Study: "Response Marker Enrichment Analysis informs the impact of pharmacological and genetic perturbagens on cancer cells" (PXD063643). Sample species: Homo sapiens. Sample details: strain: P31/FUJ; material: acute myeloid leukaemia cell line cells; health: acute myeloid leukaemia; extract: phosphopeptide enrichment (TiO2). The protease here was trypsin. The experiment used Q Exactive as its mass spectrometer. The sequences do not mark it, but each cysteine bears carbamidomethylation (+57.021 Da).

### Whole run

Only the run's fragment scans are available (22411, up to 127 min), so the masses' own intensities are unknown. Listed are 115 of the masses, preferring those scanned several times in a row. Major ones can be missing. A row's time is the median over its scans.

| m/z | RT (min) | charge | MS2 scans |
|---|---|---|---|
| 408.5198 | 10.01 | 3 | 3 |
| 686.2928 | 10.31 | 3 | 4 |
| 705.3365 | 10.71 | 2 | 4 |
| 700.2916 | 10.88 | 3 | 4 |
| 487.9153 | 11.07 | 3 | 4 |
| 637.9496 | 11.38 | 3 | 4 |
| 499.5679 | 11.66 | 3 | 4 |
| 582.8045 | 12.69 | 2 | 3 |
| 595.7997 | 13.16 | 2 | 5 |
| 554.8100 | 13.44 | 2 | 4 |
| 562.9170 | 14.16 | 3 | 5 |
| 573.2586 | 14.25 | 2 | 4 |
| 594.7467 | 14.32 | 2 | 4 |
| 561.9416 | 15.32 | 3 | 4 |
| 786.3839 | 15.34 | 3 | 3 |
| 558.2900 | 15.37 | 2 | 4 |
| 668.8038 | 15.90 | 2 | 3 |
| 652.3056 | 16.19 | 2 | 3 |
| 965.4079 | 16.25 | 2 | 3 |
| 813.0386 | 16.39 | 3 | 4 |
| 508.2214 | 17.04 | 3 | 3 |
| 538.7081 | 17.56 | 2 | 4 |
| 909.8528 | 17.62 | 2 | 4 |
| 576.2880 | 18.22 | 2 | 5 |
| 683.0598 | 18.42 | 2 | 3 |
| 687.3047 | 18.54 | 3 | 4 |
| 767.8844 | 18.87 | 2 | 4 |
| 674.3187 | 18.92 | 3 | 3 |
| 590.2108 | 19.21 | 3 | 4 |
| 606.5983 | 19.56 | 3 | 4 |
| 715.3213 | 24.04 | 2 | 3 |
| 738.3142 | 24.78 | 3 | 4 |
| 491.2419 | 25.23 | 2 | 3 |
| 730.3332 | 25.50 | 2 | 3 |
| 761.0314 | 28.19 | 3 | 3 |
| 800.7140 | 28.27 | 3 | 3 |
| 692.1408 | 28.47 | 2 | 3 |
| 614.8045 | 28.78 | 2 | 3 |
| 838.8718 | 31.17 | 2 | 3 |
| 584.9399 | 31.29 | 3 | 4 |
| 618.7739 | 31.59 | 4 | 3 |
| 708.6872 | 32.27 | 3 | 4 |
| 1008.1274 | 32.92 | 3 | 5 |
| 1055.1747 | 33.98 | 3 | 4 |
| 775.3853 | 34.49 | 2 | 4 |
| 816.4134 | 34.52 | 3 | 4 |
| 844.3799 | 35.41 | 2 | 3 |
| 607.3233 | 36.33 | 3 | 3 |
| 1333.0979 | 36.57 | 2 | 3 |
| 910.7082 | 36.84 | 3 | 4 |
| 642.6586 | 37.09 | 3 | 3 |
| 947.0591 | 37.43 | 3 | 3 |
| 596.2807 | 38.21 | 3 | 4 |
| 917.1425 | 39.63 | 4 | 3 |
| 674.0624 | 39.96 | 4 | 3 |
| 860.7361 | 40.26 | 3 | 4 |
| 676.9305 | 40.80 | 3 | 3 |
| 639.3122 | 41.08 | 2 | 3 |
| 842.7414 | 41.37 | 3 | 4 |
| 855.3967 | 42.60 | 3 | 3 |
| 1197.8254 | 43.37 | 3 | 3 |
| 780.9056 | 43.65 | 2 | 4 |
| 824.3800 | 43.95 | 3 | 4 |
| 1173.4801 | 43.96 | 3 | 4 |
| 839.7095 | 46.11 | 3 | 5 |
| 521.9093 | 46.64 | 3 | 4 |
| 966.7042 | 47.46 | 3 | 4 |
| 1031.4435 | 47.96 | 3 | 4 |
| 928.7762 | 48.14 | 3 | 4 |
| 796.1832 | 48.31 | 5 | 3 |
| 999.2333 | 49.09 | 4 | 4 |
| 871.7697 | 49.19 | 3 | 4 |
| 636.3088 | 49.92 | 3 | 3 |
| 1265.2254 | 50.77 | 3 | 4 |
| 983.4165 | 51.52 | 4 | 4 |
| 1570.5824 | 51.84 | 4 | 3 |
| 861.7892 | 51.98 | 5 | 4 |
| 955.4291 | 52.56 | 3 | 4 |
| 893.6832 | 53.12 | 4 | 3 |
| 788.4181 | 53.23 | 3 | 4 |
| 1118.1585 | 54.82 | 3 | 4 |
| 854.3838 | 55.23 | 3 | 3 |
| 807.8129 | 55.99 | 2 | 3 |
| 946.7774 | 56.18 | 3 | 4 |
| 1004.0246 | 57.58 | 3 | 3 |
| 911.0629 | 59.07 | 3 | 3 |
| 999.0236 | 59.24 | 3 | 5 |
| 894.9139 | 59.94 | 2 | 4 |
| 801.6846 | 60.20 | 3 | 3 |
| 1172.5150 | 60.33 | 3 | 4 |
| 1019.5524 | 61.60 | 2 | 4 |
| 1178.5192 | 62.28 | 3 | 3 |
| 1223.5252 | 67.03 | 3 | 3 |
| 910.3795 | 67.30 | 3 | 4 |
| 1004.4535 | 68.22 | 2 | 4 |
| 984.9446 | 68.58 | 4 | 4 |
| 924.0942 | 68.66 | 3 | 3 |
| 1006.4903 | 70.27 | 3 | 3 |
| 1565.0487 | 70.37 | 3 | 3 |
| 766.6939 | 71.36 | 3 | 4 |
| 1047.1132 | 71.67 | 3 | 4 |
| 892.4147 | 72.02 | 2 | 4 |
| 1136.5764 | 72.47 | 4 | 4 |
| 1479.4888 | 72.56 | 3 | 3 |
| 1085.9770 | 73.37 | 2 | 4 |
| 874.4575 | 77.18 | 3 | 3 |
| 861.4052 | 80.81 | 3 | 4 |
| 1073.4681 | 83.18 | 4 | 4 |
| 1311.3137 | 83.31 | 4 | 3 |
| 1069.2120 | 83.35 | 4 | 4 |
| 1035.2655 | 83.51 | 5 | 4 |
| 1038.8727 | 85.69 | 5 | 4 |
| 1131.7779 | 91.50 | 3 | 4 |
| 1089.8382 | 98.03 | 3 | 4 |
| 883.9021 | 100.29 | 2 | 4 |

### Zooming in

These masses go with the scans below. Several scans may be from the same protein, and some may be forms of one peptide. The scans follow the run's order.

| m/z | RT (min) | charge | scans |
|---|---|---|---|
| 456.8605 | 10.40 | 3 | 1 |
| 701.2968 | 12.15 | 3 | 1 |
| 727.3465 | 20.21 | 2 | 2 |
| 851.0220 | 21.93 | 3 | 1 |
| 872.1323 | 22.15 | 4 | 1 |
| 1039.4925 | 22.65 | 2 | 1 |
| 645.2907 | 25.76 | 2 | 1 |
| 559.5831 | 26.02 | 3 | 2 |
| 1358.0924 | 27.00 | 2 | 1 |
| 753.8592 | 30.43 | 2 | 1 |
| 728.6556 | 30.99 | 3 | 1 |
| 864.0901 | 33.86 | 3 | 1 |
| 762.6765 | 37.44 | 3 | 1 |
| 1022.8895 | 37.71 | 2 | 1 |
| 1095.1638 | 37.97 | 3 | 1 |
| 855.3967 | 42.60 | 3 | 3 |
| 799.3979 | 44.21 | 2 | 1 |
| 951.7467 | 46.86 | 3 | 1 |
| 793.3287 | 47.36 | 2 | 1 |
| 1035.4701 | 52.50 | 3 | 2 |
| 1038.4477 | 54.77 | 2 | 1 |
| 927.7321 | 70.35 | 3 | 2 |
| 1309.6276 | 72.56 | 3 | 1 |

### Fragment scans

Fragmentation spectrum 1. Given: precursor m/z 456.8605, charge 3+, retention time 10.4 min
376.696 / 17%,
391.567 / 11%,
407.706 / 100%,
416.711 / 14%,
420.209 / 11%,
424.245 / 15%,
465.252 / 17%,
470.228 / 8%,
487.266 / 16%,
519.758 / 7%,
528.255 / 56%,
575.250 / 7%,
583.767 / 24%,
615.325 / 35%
Top hit: SQS(ph)FSHQQPSR
Est. probability: 90%
Next best: -
Source protein: Trafficking protein particle complex subunit 14 (TRAPPC14, Q8WVR3)
Fragment ions: 376.696 (y6++); 420.209 (y7++); 470.228 (y4-NH3); 487.266 (y4); 528.255 (y9-H3PO4++); 615.325 (y5)

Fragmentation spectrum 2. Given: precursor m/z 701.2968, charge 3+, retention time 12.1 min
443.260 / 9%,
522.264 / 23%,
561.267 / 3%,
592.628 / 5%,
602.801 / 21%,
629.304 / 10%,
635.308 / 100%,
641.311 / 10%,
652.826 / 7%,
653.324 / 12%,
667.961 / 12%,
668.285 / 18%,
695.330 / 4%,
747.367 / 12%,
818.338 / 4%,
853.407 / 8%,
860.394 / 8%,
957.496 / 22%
Top hit: DNS(ph)PDSTPNHPSQTTPAQK
Est. probability: 90%
Next best: -
Source protein: Ankyrin repeat domain-containing protein 12 (ANKRD12, Q6UB98)
Fragment ions: 443.260 (y4); 653.324 (y12++); 747.367 (y14++); 853.407 (y16++); 957.496 (y9)

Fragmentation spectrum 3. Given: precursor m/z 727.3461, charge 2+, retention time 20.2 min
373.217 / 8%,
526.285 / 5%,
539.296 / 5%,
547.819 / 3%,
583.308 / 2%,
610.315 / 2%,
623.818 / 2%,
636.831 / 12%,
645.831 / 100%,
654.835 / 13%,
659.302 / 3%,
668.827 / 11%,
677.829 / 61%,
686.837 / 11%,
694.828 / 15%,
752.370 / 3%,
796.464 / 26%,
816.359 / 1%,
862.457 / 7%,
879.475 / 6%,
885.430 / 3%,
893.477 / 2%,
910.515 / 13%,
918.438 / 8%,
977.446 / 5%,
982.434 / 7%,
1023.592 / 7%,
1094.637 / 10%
Top hit: unassigned

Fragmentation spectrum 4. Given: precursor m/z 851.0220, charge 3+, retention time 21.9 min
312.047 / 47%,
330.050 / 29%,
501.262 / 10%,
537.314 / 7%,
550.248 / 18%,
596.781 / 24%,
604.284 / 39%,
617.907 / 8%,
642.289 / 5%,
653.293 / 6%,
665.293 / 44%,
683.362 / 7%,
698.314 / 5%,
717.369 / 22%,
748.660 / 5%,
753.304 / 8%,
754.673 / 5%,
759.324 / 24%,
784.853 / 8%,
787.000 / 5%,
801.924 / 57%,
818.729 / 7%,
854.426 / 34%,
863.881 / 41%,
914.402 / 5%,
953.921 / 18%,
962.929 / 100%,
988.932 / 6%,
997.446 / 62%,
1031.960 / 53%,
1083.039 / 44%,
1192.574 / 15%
Top hit: SSTPSS(ph)PTGTSSSDSGGHHIGWGER
Est. probability: 60%
Next best: SST(ph)PSSPTGTSSSDSGGHHIGWGER (10%); SS(ph)TPSSPTGTSSSDSGGHHIGWGER (5%)
Too few site-determining ions to place the modification firmly.
Source protein: Phosphorylase b kinase regulatory subunit alpha, liver isoform (PHKA2, P46019), if the peptide is right
Fragment ions, taking the likeliest candidate: 596.781 (y11++); 604.284 (y5); 717.369 (y6); 784.853 (y15++); 854.426 (y7); 863.881 (y17++); 914.402 (y18++); 953.921 (b21-H3PO4++); 962.929 (y19++); 997.446 (y20-H3PO4++); 1192.574 (y11)

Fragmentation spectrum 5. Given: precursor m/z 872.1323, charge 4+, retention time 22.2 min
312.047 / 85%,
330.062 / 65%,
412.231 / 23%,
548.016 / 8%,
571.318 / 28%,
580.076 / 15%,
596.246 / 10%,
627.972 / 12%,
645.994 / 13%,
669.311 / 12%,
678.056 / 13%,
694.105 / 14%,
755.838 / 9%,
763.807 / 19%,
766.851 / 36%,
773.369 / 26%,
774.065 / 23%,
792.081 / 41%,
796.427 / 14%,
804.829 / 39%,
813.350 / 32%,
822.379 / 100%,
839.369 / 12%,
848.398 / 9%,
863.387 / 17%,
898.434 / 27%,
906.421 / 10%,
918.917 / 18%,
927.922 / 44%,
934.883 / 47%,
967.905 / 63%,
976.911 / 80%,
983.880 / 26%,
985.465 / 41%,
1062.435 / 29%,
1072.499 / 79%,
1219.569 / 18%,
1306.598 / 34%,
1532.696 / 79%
Top hit: RTNSDS(ph)ALHQSTM(ox)TPTQPESFSSGSQDVHQK with an M+1 precursor
Est. probability: 35%
Next best: RTNS(ph)DSALHQSTM(ox)TPTQPESFSSGSQDVHQK with an M+1 precursor (30%); RT(ph)NSDSALHQSTM(ox)TPTQPESFSSGSQDVHQK with an M+1 precursor (15%); RTNSDSALHQSTM(ox)T(ph)PTQPESFSSGSQDVHQK with an M+1 precursor (5%)
Too few site-determining ions to place the modification firmly.
Source protein: CREB-regulated transcription coactivator 1 (CRTC1, Q6UUV9)
Fragment ions, taking the likeliest candidate: 412.231 (y3); 766.851 (y14++); 804.829 (b14-H2O++); 898.434 (y8); 927.922 (b17-H3PO4++); 967.905 (b17-H2O++); 976.911 (b17++); 985.465 (y9); 1062.435 (b9); 1072.499 (y10); 1219.569 (y11); 1306.598 (y12); 1532.696 (y14)

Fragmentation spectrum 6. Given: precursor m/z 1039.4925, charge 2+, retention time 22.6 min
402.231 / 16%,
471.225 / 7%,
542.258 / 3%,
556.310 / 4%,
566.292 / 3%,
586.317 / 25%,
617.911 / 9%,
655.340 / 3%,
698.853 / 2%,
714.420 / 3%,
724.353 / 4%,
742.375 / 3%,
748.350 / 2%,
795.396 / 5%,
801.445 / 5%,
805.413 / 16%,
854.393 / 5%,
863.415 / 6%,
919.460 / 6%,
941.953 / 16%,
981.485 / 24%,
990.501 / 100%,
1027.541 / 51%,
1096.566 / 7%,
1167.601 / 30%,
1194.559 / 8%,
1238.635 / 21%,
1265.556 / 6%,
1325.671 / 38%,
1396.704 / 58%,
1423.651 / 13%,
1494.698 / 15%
Top hit: AALDGGVASAAS(ph)PESKPSPGTK
Est. probability: 99%
Next best: -
Source protein: Beta/gamma crystallin domain-containing protein 1 (CRYBG1, Q9Y4K1)
Fragment ions: 402.231 (y4); 566.292 (b7-H2O); 586.317 (y6); 655.340 (b8); 698.853 (y15-H3PO4++); 714.420 (y7); 724.353 (b9-H2O); 742.375 (b9); 795.396 (b10-H2O); 801.445 (y8); 805.413 (y18-H3PO4++); 854.393 (y18++); 919.460 (y20-H3PO4++); 990.501 (p-H3PO4++); 1027.541 (y10); 1096.566 (y11-H3PO4); 1167.601 (y12-H3PO4); 1194.559 (y11); 1238.635 (y13-H3PO4); 1265.556 (y12); 1325.671 (y14-H3PO4); 1396.704 (y15-H3PO4); 1423.651 (y14); 1494.698 (y15)

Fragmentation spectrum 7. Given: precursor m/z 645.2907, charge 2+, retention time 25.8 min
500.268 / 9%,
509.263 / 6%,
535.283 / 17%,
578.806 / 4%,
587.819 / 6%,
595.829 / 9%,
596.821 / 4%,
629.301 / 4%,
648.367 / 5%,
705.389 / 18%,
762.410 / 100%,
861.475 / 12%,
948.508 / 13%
Top hit: S(ph)SSSVGGLSVSSR
Est. probability: 35%
Next best: SSS(ph)SVGGLSVSSR (30%); SS(ph)SSVGGLSVSSR (25%)
Too few site-determining ions to place the modification firmly.
Source protein: Dedicator of cytokinesis protein 2 (DOCK2, Q92608)
Fragment ions, taking the likeliest candidate: 535.283 (y5); 648.367 (y6); 705.389 (y7); 762.410 (y8); 861.475 (y9); 948.508 (y10)

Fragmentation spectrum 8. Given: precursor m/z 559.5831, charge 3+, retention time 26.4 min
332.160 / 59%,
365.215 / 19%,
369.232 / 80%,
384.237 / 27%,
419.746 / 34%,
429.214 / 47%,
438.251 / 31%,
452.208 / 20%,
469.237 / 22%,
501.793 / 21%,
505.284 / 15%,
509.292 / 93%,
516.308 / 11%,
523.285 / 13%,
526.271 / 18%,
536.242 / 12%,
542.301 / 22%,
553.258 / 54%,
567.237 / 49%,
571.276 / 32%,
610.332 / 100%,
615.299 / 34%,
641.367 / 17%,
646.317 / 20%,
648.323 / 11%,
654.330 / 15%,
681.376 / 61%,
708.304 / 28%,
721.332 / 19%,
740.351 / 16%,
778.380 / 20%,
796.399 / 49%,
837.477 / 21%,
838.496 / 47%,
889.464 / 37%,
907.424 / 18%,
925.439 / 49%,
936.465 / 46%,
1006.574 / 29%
Top hit: M(ox)ALPPQEDATAS(ph)PPR
Est. probability: 99%
Next best: -
Source protein: Serine/arginine repetitive matrix protein 2 (SRRM2, Q9UQ35)
Fragment ions: 332.160 (b3); 365.215 (b4-CH4SO); 369.232 (y3); 429.214 (b4); 438.251 (y4-H3PO4); 509.292 (y5-H3PO4); 526.271 (b5); 567.237 (y10-H2O++); 610.332 (y6-H3PO4); 654.330 (b6); 681.376 (y7-H3PO4); 708.304 (y6); 721.332 (y13-NH3++); 796.399 (y8-H3PO4); 925.439 (y9-H3PO4)

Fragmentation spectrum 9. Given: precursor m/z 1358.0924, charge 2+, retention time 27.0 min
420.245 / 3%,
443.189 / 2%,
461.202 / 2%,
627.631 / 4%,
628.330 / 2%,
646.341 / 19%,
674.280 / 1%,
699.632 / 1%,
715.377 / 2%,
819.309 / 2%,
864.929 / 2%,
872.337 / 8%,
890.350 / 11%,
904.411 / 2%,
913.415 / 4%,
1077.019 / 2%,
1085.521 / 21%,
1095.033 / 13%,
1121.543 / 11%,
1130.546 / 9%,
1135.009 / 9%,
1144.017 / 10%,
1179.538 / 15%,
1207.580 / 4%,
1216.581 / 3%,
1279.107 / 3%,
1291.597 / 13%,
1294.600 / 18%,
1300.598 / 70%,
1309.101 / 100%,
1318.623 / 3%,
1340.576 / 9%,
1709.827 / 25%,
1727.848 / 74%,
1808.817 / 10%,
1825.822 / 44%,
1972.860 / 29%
Top hit: GEGDAPFSEPGTTSTQRPSS(ph)PETATK
Est. probability: 45%
Next best: -
Source protein: Serine/arginine repetitive matrix protein 2 (SRRM2, Q9UQ35), if the peptide is right
Fragment ions: 420.245 (y4); 461.202 (internal PFSE); 628.330 (y6-H2O); 646.341 (y6); 674.280 (b7); 872.337 (b9-H2O); 890.350 (b9); 904.411 (y17-H2O++); 913.415 (y17++); 1135.009 (y21-NH3++); 1309.101 (p-H3PO4++); 1727.848 (y17-H3PO4); 1808.817 (y17-NH3); 1825.822 (y17)

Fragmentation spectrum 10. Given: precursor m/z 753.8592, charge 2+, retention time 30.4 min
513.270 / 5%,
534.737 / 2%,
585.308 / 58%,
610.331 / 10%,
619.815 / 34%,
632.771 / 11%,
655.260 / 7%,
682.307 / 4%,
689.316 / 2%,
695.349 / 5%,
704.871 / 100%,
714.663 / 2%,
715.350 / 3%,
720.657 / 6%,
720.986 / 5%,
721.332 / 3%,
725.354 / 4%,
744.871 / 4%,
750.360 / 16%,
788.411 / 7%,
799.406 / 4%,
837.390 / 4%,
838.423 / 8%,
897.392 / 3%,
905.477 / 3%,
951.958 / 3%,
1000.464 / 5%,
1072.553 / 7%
Top hit: AVS(ph)PPHLDGPPSPR
Est. probability: 90%
Next best: -
Source protein: Protein PML (PML, P29590)
Fragment ions: 585.308 (y11++); 610.331 (y6); 619.815 (y12-H3PO4++); 704.871 (p-H3PO4++); 725.354 (y7); 799.406 (b8-H3PO4); 897.392 (b8); 1072.553 (y10)

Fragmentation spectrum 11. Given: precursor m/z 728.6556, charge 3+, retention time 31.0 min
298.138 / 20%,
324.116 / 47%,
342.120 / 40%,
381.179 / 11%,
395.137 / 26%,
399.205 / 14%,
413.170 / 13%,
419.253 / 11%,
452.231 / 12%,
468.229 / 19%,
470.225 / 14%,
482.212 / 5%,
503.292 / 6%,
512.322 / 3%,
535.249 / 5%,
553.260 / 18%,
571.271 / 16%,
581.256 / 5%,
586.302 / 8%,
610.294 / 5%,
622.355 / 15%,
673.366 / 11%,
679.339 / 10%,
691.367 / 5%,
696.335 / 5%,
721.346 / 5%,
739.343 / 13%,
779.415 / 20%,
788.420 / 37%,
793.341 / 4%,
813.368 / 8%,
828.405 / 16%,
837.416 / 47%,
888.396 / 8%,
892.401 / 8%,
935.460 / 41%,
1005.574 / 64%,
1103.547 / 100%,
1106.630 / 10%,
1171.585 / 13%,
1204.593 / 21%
Top hit: (ac)-S(ph)ETAPAETATPAPVEKS(ph)PAK
Est. probability: 55%
Next best: (ac)-SET(ph)APAETATPAPVEKS(ph)PAK (30%)
Too few site-determining ions to place the modification firmly.
Source protein: Histone H1.5 (H1-5, P16401)
Fragment ions, taking the likeliest candidate: 298.138 (internal PAE); 413.170 (b4-H3PO4); 468.229 (y8++); 470.225 (internal PAETA); 503.292 (y10-H3PO4++); 512.322 (y5-H3PO4); 571.271 (internal PAETAT); 581.256 (b6-H3PO4); 610.294 (y5); 622.355 (internal PAPVEK); 739.343 (y6); 788.420 (y16-H3PO4++); 828.405 (y16-H2O++); 837.416 (y16++); 935.460 (y8); 1005.574 (y10-H3PO4); 1103.547 (y10); 1106.630 (y11-H3PO4); 1204.593 (y11)

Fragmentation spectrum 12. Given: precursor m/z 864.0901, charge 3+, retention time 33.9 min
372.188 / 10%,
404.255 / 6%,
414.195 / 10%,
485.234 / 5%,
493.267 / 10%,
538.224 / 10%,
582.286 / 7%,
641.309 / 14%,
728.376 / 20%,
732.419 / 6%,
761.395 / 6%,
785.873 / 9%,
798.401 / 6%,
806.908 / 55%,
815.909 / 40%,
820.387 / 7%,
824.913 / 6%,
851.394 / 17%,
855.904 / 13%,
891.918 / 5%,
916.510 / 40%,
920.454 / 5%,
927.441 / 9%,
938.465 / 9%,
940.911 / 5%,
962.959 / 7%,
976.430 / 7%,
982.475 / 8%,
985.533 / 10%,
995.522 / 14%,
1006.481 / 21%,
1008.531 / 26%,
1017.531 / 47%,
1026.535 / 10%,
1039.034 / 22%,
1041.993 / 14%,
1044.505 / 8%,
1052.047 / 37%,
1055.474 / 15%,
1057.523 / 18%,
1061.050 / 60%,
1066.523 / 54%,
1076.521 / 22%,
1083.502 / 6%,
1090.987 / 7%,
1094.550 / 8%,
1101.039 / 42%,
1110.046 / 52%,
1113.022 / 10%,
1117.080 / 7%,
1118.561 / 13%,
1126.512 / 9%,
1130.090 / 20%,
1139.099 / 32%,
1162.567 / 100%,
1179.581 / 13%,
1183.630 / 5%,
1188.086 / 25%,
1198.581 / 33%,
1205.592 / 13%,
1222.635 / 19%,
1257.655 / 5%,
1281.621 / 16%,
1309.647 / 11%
Top hit: NTGVSPASRPSPGTPTS(ph)PSNLTSGLK
Est. probability: 90%
Next best: -
Source protein: Regulation of nuclear pre-mRNA domain-containing protein 2 (RPRD2, Q5VT52)
Fragment ions: 372.188 (b4); 404.255 (y4); 493.267 (y10-H3PO4++); 641.309 (y12++); 732.419 (y7); 916.510 (y9); 982.475 (y19++); 985.533 (y10-H3PO4); 1017.531 (y21-H3PO4++); 1057.523 (y21-H2O++); 1061.050 (y22-H3PO4++); 1066.523 (y21++); 1083.502 (y10); 1101.039 (y22-H2O++); 1110.046 (y22++); 1139.099 (y24-H3PO4++); 1179.581 (y24-NH3++); 1183.630 (y12-H3PO4); 1188.086 (y24++); 1281.621 (y12); 1309.647 (b14)

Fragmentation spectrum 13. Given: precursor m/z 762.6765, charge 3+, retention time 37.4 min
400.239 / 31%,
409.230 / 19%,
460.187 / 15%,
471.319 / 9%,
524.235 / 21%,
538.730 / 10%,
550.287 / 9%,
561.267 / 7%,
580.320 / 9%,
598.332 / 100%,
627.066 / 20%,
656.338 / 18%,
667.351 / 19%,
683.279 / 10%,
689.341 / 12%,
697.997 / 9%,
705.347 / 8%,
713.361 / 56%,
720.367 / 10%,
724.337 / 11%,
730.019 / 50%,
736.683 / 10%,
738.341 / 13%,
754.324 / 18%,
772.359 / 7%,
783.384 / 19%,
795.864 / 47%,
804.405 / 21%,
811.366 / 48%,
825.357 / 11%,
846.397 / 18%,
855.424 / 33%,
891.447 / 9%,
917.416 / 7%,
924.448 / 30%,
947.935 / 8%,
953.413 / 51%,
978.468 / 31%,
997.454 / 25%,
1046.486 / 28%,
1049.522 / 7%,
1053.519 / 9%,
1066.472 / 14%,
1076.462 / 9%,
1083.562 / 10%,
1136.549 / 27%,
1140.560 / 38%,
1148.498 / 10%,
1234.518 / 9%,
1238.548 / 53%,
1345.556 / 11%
Top hit: PPVDDTWLQSASSHS(ph)PTPQR
Est. probability: 98%
Next best: -
Source protein: Dynamin-2 (DNM2, P50570)
Fragment ions: 524.235 (b5); 538.730 (y9++); 580.320 (y5-H2O); 598.332 (y5); 667.351 (y6-H3PO4); 689.341 (y13-H3PO4++); 730.019 (p-H3PO4+++); 738.341 (y13++); 795.864 (b15-H3PO4++); 804.405 (y7-H3PO4); 811.366 (b7); 891.447 (y8-H3PO4); 924.448 (b8); 947.935 (y17-H3PO4++); 978.468 (y9-H3PO4); 1049.522 (y10-H3PO4); 1076.462 (y9); 1136.549 (y11-H3PO4); 1234.518 (y11); 1345.556 (y12-NH3)

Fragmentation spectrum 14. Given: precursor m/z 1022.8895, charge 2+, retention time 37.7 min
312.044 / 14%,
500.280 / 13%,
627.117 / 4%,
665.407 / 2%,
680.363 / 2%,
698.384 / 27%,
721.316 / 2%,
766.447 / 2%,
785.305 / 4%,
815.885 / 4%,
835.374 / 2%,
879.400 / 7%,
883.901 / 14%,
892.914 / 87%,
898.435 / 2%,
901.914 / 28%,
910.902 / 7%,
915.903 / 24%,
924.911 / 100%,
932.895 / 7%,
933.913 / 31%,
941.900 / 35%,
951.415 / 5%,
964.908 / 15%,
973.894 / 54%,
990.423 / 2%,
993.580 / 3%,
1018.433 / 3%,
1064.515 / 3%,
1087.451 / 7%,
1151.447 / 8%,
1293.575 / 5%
Top hit: M(ox)SCFSRPS(ph)MS(ph)PTPLDR
Est. probability: 70%
Next best: M(ox)S(ph)CFSRPSMS(ph)PTPLDR (5%)
Too few site-determining ions to place the modification firmly.
Source protein: Serine/arginine repetitive matrix protein 2 (SRRM2, Q9UQ35), if the peptide is right
Fragment ions, taking the likeliest candidate: 500.280 (y4); 680.363 (y6-H2O); 698.384 (y6); 785.305 (b6); 898.435 (y8-H3PO4); 973.894 (p-H3PO4++)

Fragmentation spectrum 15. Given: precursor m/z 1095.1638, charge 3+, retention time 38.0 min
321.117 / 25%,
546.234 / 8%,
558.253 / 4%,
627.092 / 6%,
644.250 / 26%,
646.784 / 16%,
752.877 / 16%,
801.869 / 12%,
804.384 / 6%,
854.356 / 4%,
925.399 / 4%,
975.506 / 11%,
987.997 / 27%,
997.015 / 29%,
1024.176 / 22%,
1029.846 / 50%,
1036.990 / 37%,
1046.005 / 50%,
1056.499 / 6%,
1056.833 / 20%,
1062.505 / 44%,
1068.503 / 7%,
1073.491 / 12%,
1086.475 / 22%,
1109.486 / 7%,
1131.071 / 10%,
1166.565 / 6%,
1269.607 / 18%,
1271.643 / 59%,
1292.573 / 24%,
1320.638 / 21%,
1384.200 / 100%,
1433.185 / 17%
Top hit: HGGS(ph)PQPLATTPLSQEPVNPPSEAS(ph)PTRDR
Est. probability: 40%
Next best: HGGS(ph)PQPLATTPLSQEPVNPPS(ph)EASPTRDR (10%); HGGS(ph)PQPLATTPLSQEPVNPPSEASPT(ph)RDR (5%)
Too few site-determining ions to place the modification firmly.
Source protein: Serine/arginine repetitive matrix protein 2 (SRRM2, Q9UQ35), if the peptide is right
Fragment ions, taking the likeliest candidate: 546.234 (b6-H3PO4); 646.784 (y11++); 752.877 (y14-H3PO4++); 801.869 (y14++); 854.356 (b8); 925.399 (b9); 1062.505 (p-H3PO4+++); 1109.486 (b11-H2O); 1131.071 (y21-H3PO4++); 1166.565 (y22-H3PO4++); 1271.643 (y24-H3PO4++); 1292.573 (y11); 1320.638 (y24++); 1384.200 (y26-H3PO4++); 1433.185 (y26++)

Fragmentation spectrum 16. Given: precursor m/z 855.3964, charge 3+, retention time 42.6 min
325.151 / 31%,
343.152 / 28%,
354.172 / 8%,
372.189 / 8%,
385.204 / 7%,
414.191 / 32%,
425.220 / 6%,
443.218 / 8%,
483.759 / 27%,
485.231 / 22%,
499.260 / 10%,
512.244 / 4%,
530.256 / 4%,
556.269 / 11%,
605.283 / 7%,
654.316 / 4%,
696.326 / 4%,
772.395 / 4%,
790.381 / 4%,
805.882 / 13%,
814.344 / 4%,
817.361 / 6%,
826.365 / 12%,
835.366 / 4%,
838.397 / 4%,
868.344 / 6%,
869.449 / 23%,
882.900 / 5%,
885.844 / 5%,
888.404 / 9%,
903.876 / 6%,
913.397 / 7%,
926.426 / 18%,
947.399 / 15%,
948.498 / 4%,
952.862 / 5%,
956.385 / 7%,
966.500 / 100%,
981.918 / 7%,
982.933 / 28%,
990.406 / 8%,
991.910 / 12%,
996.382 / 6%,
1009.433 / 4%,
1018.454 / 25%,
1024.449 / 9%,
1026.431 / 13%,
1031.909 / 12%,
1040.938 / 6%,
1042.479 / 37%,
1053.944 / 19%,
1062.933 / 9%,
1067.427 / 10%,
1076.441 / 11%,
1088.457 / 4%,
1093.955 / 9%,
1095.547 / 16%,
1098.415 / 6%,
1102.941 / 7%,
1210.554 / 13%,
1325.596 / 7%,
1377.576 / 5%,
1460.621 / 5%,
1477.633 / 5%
Top hit: VAELALSLS(ph)STSDDEPPSSVSHGAK
Est. probability: 25%
Next best: VAELALSLSS(ph)TSDDEPPSSVSHGAK (25%); VAELALSLSSTS(ph)DDEPPSSVSHGAK (20%); VAELALSLSST(ph)SDDEPPSSVSHGAK (10%)
Too few site-determining ions to place the modification firmly.
Source protein: Cap-specific mRNA (nucleoside-2'-O-)-methyltransferase 1 (CMTR1, Q8N1G2)
Fragment ions, taking the likeliest candidate: 483.759 (y10++); 499.260 (y5); 772.395 (y8); 835.366 (y17-H3PO4++); 869.449 (y9); 948.498 (y10-H2O); 966.500 (y10); 1040.938 (y20++); 1095.547 (y11); 1210.554 (y12); 1325.596 (y13)

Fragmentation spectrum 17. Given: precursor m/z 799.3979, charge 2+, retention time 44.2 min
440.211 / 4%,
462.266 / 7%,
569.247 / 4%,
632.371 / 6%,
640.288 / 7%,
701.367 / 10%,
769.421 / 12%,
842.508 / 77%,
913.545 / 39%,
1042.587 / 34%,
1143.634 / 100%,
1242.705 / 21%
Top hit: S(ph)STVTEAPIAVVTSR
Est. probability: 50%
Next best: SS(ph)TVTEAPIAVVTSR (40%); SST(ph)VTEAPIAVVTSR (10%)
Too few site-determining ions to place the modification firmly.
Source protein: Serine/threonine-protein kinase Nek9 (NEK9, Q8TD19)
Fragment ions, taking the likeliest candidate: 462.266 (y4); 632.371 (y6); 842.508 (y8); 913.545 (y9); 1042.587 (y10); 1143.634 (y11); 1242.705 (y12)

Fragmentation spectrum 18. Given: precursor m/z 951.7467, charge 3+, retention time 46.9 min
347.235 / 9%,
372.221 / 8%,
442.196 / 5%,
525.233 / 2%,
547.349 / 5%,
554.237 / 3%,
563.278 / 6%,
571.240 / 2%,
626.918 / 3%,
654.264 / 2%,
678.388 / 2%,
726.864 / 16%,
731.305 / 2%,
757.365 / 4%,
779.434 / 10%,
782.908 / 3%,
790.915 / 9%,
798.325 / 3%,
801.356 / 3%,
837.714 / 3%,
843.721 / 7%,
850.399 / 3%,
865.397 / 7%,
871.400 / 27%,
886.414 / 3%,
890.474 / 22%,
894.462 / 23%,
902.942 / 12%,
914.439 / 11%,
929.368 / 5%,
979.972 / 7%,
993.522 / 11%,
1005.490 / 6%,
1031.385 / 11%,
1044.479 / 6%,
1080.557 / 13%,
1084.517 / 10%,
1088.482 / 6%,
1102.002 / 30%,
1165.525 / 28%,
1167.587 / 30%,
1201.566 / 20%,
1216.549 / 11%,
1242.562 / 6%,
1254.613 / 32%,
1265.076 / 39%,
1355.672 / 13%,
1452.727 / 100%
Top hit: SGT(ph)PTQDEMMDKPTSSSVDTMSLLSK
Est. probability: 65%
Next best: S(ph)GTPTQDEMMDKPTSSSVDTMSLLSK (20%); SGTPT(ph)QDEMMDKPTSSSVDTMSLLSK (10%)
Too few site-determining ions to place the modification firmly.
Source protein: Regulation of nuclear pre-mRNA domain-containing protein 2 (RPRD2, Q5VT52)
Fragment ions, taking the likeliest candidate: 347.235 (y3); 442.196 (internal PTQD); 547.349 (y5); 571.240 (internal PTQDE); 678.388 (y6); 726.864 (y14++); 779.434 (y7); 790.915 (y15++); 798.325 (b8-H3PO4); 894.462 (y8); 929.368 (b9-H3PO4); 993.522 (y9); 1080.557 (y10); 1165.525 (y21++); 1167.587 (y11); 1254.613 (y12); 1355.672 (y13); 1452.727 (y14)

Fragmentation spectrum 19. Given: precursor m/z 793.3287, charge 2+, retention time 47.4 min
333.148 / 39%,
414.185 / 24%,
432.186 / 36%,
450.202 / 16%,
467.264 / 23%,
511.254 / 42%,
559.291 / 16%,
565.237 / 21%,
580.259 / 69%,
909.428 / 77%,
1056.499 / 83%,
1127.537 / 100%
Top hit: S(ph)SGFAFDPSVNYSK
Est. probability: 50%
Next best: SS(ph)GFAFDPSVNYSK (40%)
Too few site-determining ions to place the modification firmly.
Source protein: E3 ubiquitin-protein ligase TRIM22 (TRIM22, Q8IYM9)
Fragment ions, taking the likeliest candidate: 432.186 (b5-H3PO4); 511.254 (y4); 909.428 (y8); 1056.499 (y9); 1127.537 (y10)

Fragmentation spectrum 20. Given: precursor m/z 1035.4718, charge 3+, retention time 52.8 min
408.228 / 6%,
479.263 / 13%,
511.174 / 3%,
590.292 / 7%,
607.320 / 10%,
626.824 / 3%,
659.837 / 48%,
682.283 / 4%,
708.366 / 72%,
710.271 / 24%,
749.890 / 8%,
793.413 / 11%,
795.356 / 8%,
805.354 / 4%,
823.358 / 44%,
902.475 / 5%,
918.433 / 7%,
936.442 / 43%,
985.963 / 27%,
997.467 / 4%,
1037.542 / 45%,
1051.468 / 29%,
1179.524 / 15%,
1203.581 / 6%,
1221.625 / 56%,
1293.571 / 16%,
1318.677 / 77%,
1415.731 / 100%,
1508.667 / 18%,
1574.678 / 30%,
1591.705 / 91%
Top hit: HEDEQALLDQNSQT(ph)PPPSPFSVQAFNK
Est. probability: 85%
Next best: HEDEQALLDQNS(ph)QTPPPSPFSVQAFNK (15%)
Too few site-determining ions to place the modification firmly.
Source protein: E3 ubiquitin-protein ligase MYCBP2 (MYCBP2, O75592)
Fragment ions, taking the likeliest candidate: 408.228 (y3); 479.263 (y4); 511.174 (b4); 590.292 (y5-NH3); 607.320 (y5); 659.837 (y12++); 682.283 (b12-NH3++); 708.366 (y13++); 710.271 (b6); 749.890 (y14-H3PO4++); 793.413 (y7); 805.354 (b7-H2O); 823.358 (b7); 918.433 (b8-H2O); 936.442 (b8); 1037.542 (y9); 1051.468 (b9); 1179.524 (b10); 1221.625 (y11); 1293.571 (b11); 1318.677 (y12); 1415.731 (y13); 1508.667 (b13); 1591.705 (b14-H3PO4)

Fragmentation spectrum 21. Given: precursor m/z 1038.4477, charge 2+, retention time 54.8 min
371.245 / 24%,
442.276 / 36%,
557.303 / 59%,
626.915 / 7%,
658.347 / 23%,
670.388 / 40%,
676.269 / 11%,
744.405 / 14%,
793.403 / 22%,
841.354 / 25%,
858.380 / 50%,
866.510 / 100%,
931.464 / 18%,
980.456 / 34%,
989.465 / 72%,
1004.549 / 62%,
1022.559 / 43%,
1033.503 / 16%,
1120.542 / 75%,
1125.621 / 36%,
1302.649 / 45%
Top hit: AGMSSNQS(ph)ISS(ph)PVLDAVPR
Est. probability: 90%
Next best: -
Source protein: Serine/arginine repetitive matrix protein 2 (SRRM2, Q9UQ35)
Fragment ions: 371.245 (y3); 442.276 (y4); 557.303 (y5); 670.388 (y6); 676.269 (b7); 858.380 (b9-H3PO4); 866.510 (y8); 989.465 (p-H3PO4++); 1022.559 (y10-H3PO4); 1033.503 (y9); 1120.542 (y10); 1302.649 (y12-H3PO4)

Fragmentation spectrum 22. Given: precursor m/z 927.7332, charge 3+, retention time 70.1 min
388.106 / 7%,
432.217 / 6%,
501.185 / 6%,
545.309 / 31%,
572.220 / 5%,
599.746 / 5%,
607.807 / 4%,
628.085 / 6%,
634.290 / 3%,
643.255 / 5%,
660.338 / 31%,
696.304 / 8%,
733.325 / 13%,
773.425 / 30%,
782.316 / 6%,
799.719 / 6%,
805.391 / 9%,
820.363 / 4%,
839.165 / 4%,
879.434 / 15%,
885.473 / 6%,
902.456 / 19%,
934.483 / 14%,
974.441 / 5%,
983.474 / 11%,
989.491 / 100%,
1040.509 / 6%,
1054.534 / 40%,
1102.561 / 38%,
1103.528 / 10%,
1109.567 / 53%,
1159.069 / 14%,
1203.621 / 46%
Top hit: DGPPS(ph)ALGS(ph)RES(ph)LATLSELDLGAER
Est. probability: 80%
Next best: -
Source protein: RAS protein activator like-3 (RASAL3, Q86YV0), if the peptide is right
Fragment ions: 432.217 (y4); 545.309 (y5); 660.338 (y6); 773.425 (y7); 902.456 (y8); 983.474 (y18-H3PO4++); 989.491 (y9); 1102.561 (y10); 1203.621 (y11)

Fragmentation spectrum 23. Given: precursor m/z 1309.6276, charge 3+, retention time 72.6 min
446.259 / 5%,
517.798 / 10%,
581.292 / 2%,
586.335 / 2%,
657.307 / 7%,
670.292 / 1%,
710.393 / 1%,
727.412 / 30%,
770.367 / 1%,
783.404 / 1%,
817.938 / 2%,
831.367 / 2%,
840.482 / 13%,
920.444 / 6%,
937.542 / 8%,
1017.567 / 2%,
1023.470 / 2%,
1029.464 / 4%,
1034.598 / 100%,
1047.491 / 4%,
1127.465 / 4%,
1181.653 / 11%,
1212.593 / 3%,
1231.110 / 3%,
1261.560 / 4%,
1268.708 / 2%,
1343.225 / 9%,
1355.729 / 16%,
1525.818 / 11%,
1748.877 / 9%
Top hit: FTSSQTQS(ph)PTPPKPPS(ph)PSFELGLSSFPPLPGAAGNLK
Est. probability: 20%
Next best: FTSSQTQSPT(ph)PPKPPS(ph)PSFELGLSSFPPLPGAAGNLK (10%); FTSSQTQS(ph)PT(ph)PPKPPSPSFELGLSSFPPLPGAAGNLK (5%); FTSS(ph)QTQSPTPPKPPS(ph)PSFELGLSSFPPLPGAAGNLK (5%)
Too few site-determining ions to place the modification firmly.
Source protein: La-related protein 4B (LARP4B, Q92615), if the peptide is right
Fragment ions, taking the likeliest candidate: 517.798 (y11++); 710.393 (y8-NH3); 727.412 (y8); 831.367 (b15++); 840.482 (y9); 937.542 (y10); 1017.567 (y11-NH3); 1034.598 (y11); 1047.491 (b10-H3PO4); 1181.653 (y12); 1268.708 (y13); 1355.729 (y14); 1525.818 (y16)

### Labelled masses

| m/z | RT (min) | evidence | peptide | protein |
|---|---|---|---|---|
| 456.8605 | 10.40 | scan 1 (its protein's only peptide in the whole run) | SQS(ph)FSHQQPSR | TRAPPC14 (rests on one peptide) |
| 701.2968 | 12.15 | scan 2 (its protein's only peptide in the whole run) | DNS(ph)PDSTPNHPSQTTPAQK | ANKRD12 (rests on one peptide) |
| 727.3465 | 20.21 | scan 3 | unlabelled | - |
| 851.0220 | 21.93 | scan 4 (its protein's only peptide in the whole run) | SSTPSS(ph)PTGTSSSDSGGHHIGWGER (uncertain) | PHKA2, if the peptide is right (rests on one peptide) |
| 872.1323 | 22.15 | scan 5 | RTNSDS(ph)ALHQSTM(ox)TPTQPESFSSGSQDVHQK with an M+1 precursor (site uncertain) | CRTC1 |
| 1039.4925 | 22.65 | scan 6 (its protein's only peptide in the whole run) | AALDGGVASAAS(ph)PESKPSPGTK | CRYBG1 (rests on one peptide) |
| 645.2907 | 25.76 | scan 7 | S(ph)SSSVGGLSVSSR (site uncertain) | DOCK2 |
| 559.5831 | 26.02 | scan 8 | M(ox)ALPPQEDATAS(ph)PPR | SRRM2 |
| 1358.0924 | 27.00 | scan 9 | GEGDAPFSEPGTTSTQRPSS(ph)PETATK (only a guess) | SRRM2, if the peptide is right |
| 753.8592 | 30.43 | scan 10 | AVS(ph)PPHLDGPPSPR | PML |
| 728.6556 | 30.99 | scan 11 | (ac)-S(ph)ETAPAETATPAPVEKS(ph)PAK (site uncertain) | H1-5 |
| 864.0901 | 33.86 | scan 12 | NTGVSPASRPSPGTPTS(ph)PSNLTSGLK | RPRD2 |
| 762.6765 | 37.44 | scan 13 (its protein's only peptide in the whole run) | PPVDDTWLQSASSHS(ph)PTPQR | DNM2 (rests on one peptide) |
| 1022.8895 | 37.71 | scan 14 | M(ox)SCFSRPS(ph)MS(ph)PTPLDR (uncertain) | SRRM2, if the peptide is right |
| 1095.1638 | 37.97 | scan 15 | HGGS(ph)PQPLATTPLSQEPVNPPSEAS(ph)PTRDR (only a guess) | SRRM2, if the peptide is right |
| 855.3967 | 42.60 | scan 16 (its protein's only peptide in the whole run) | VAELALSLS(ph)STSDDEPPSSVSHGAK (site uncertain) | CMTR1 (rests on one peptide) |
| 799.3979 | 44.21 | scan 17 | S(ph)STVTEAPIAVVTSR (site uncertain) | NEK9 |
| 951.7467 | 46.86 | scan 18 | SGT(ph)PTQDEMMDKPTSSSVDTMSLLSK (site uncertain) | RPRD2 |
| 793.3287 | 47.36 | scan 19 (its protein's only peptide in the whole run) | S(ph)SGFAFDPSVNYSK (site uncertain) | TRIM22 (rests on one peptide) |
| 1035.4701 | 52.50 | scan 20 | HEDEQALLDQNSQT(ph)PPPSPFSVQAFNK (site uncertain) | MYCBP2 |
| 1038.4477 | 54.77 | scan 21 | AGMSSNQS(ph)ISS(ph)PVLDAVPR | SRRM2 |
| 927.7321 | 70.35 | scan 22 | DGPPS(ph)ALGS(ph)RES(ph)LATLSELDLGAER (uncertain) | RASAL3, if the peptide is right |
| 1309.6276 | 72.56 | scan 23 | FTSSQTQS(ph)PTPPKPPS(ph)PSFELGLSSFPPLPGAAGNLK (only a guess) | LARP4B, if the peptide is right |

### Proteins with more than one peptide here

- Scans 8 and 21: 2 peptides of Serine/arginine repetitive matrix protein 2 (SRRM2, Q9UQ35). These scans cover residues 1168-1182 and 1394-1412 of its 2752 residues. Scans 9, 14 and 15 may belong here too.
- Scans 12 and 18: 2 peptides of Regulation of nuclear pre-mRNA domain-containing protein 2 (RPRD2, Q5VT52). These scans cover residues 469-494 and 730-755 of its 1461 residues.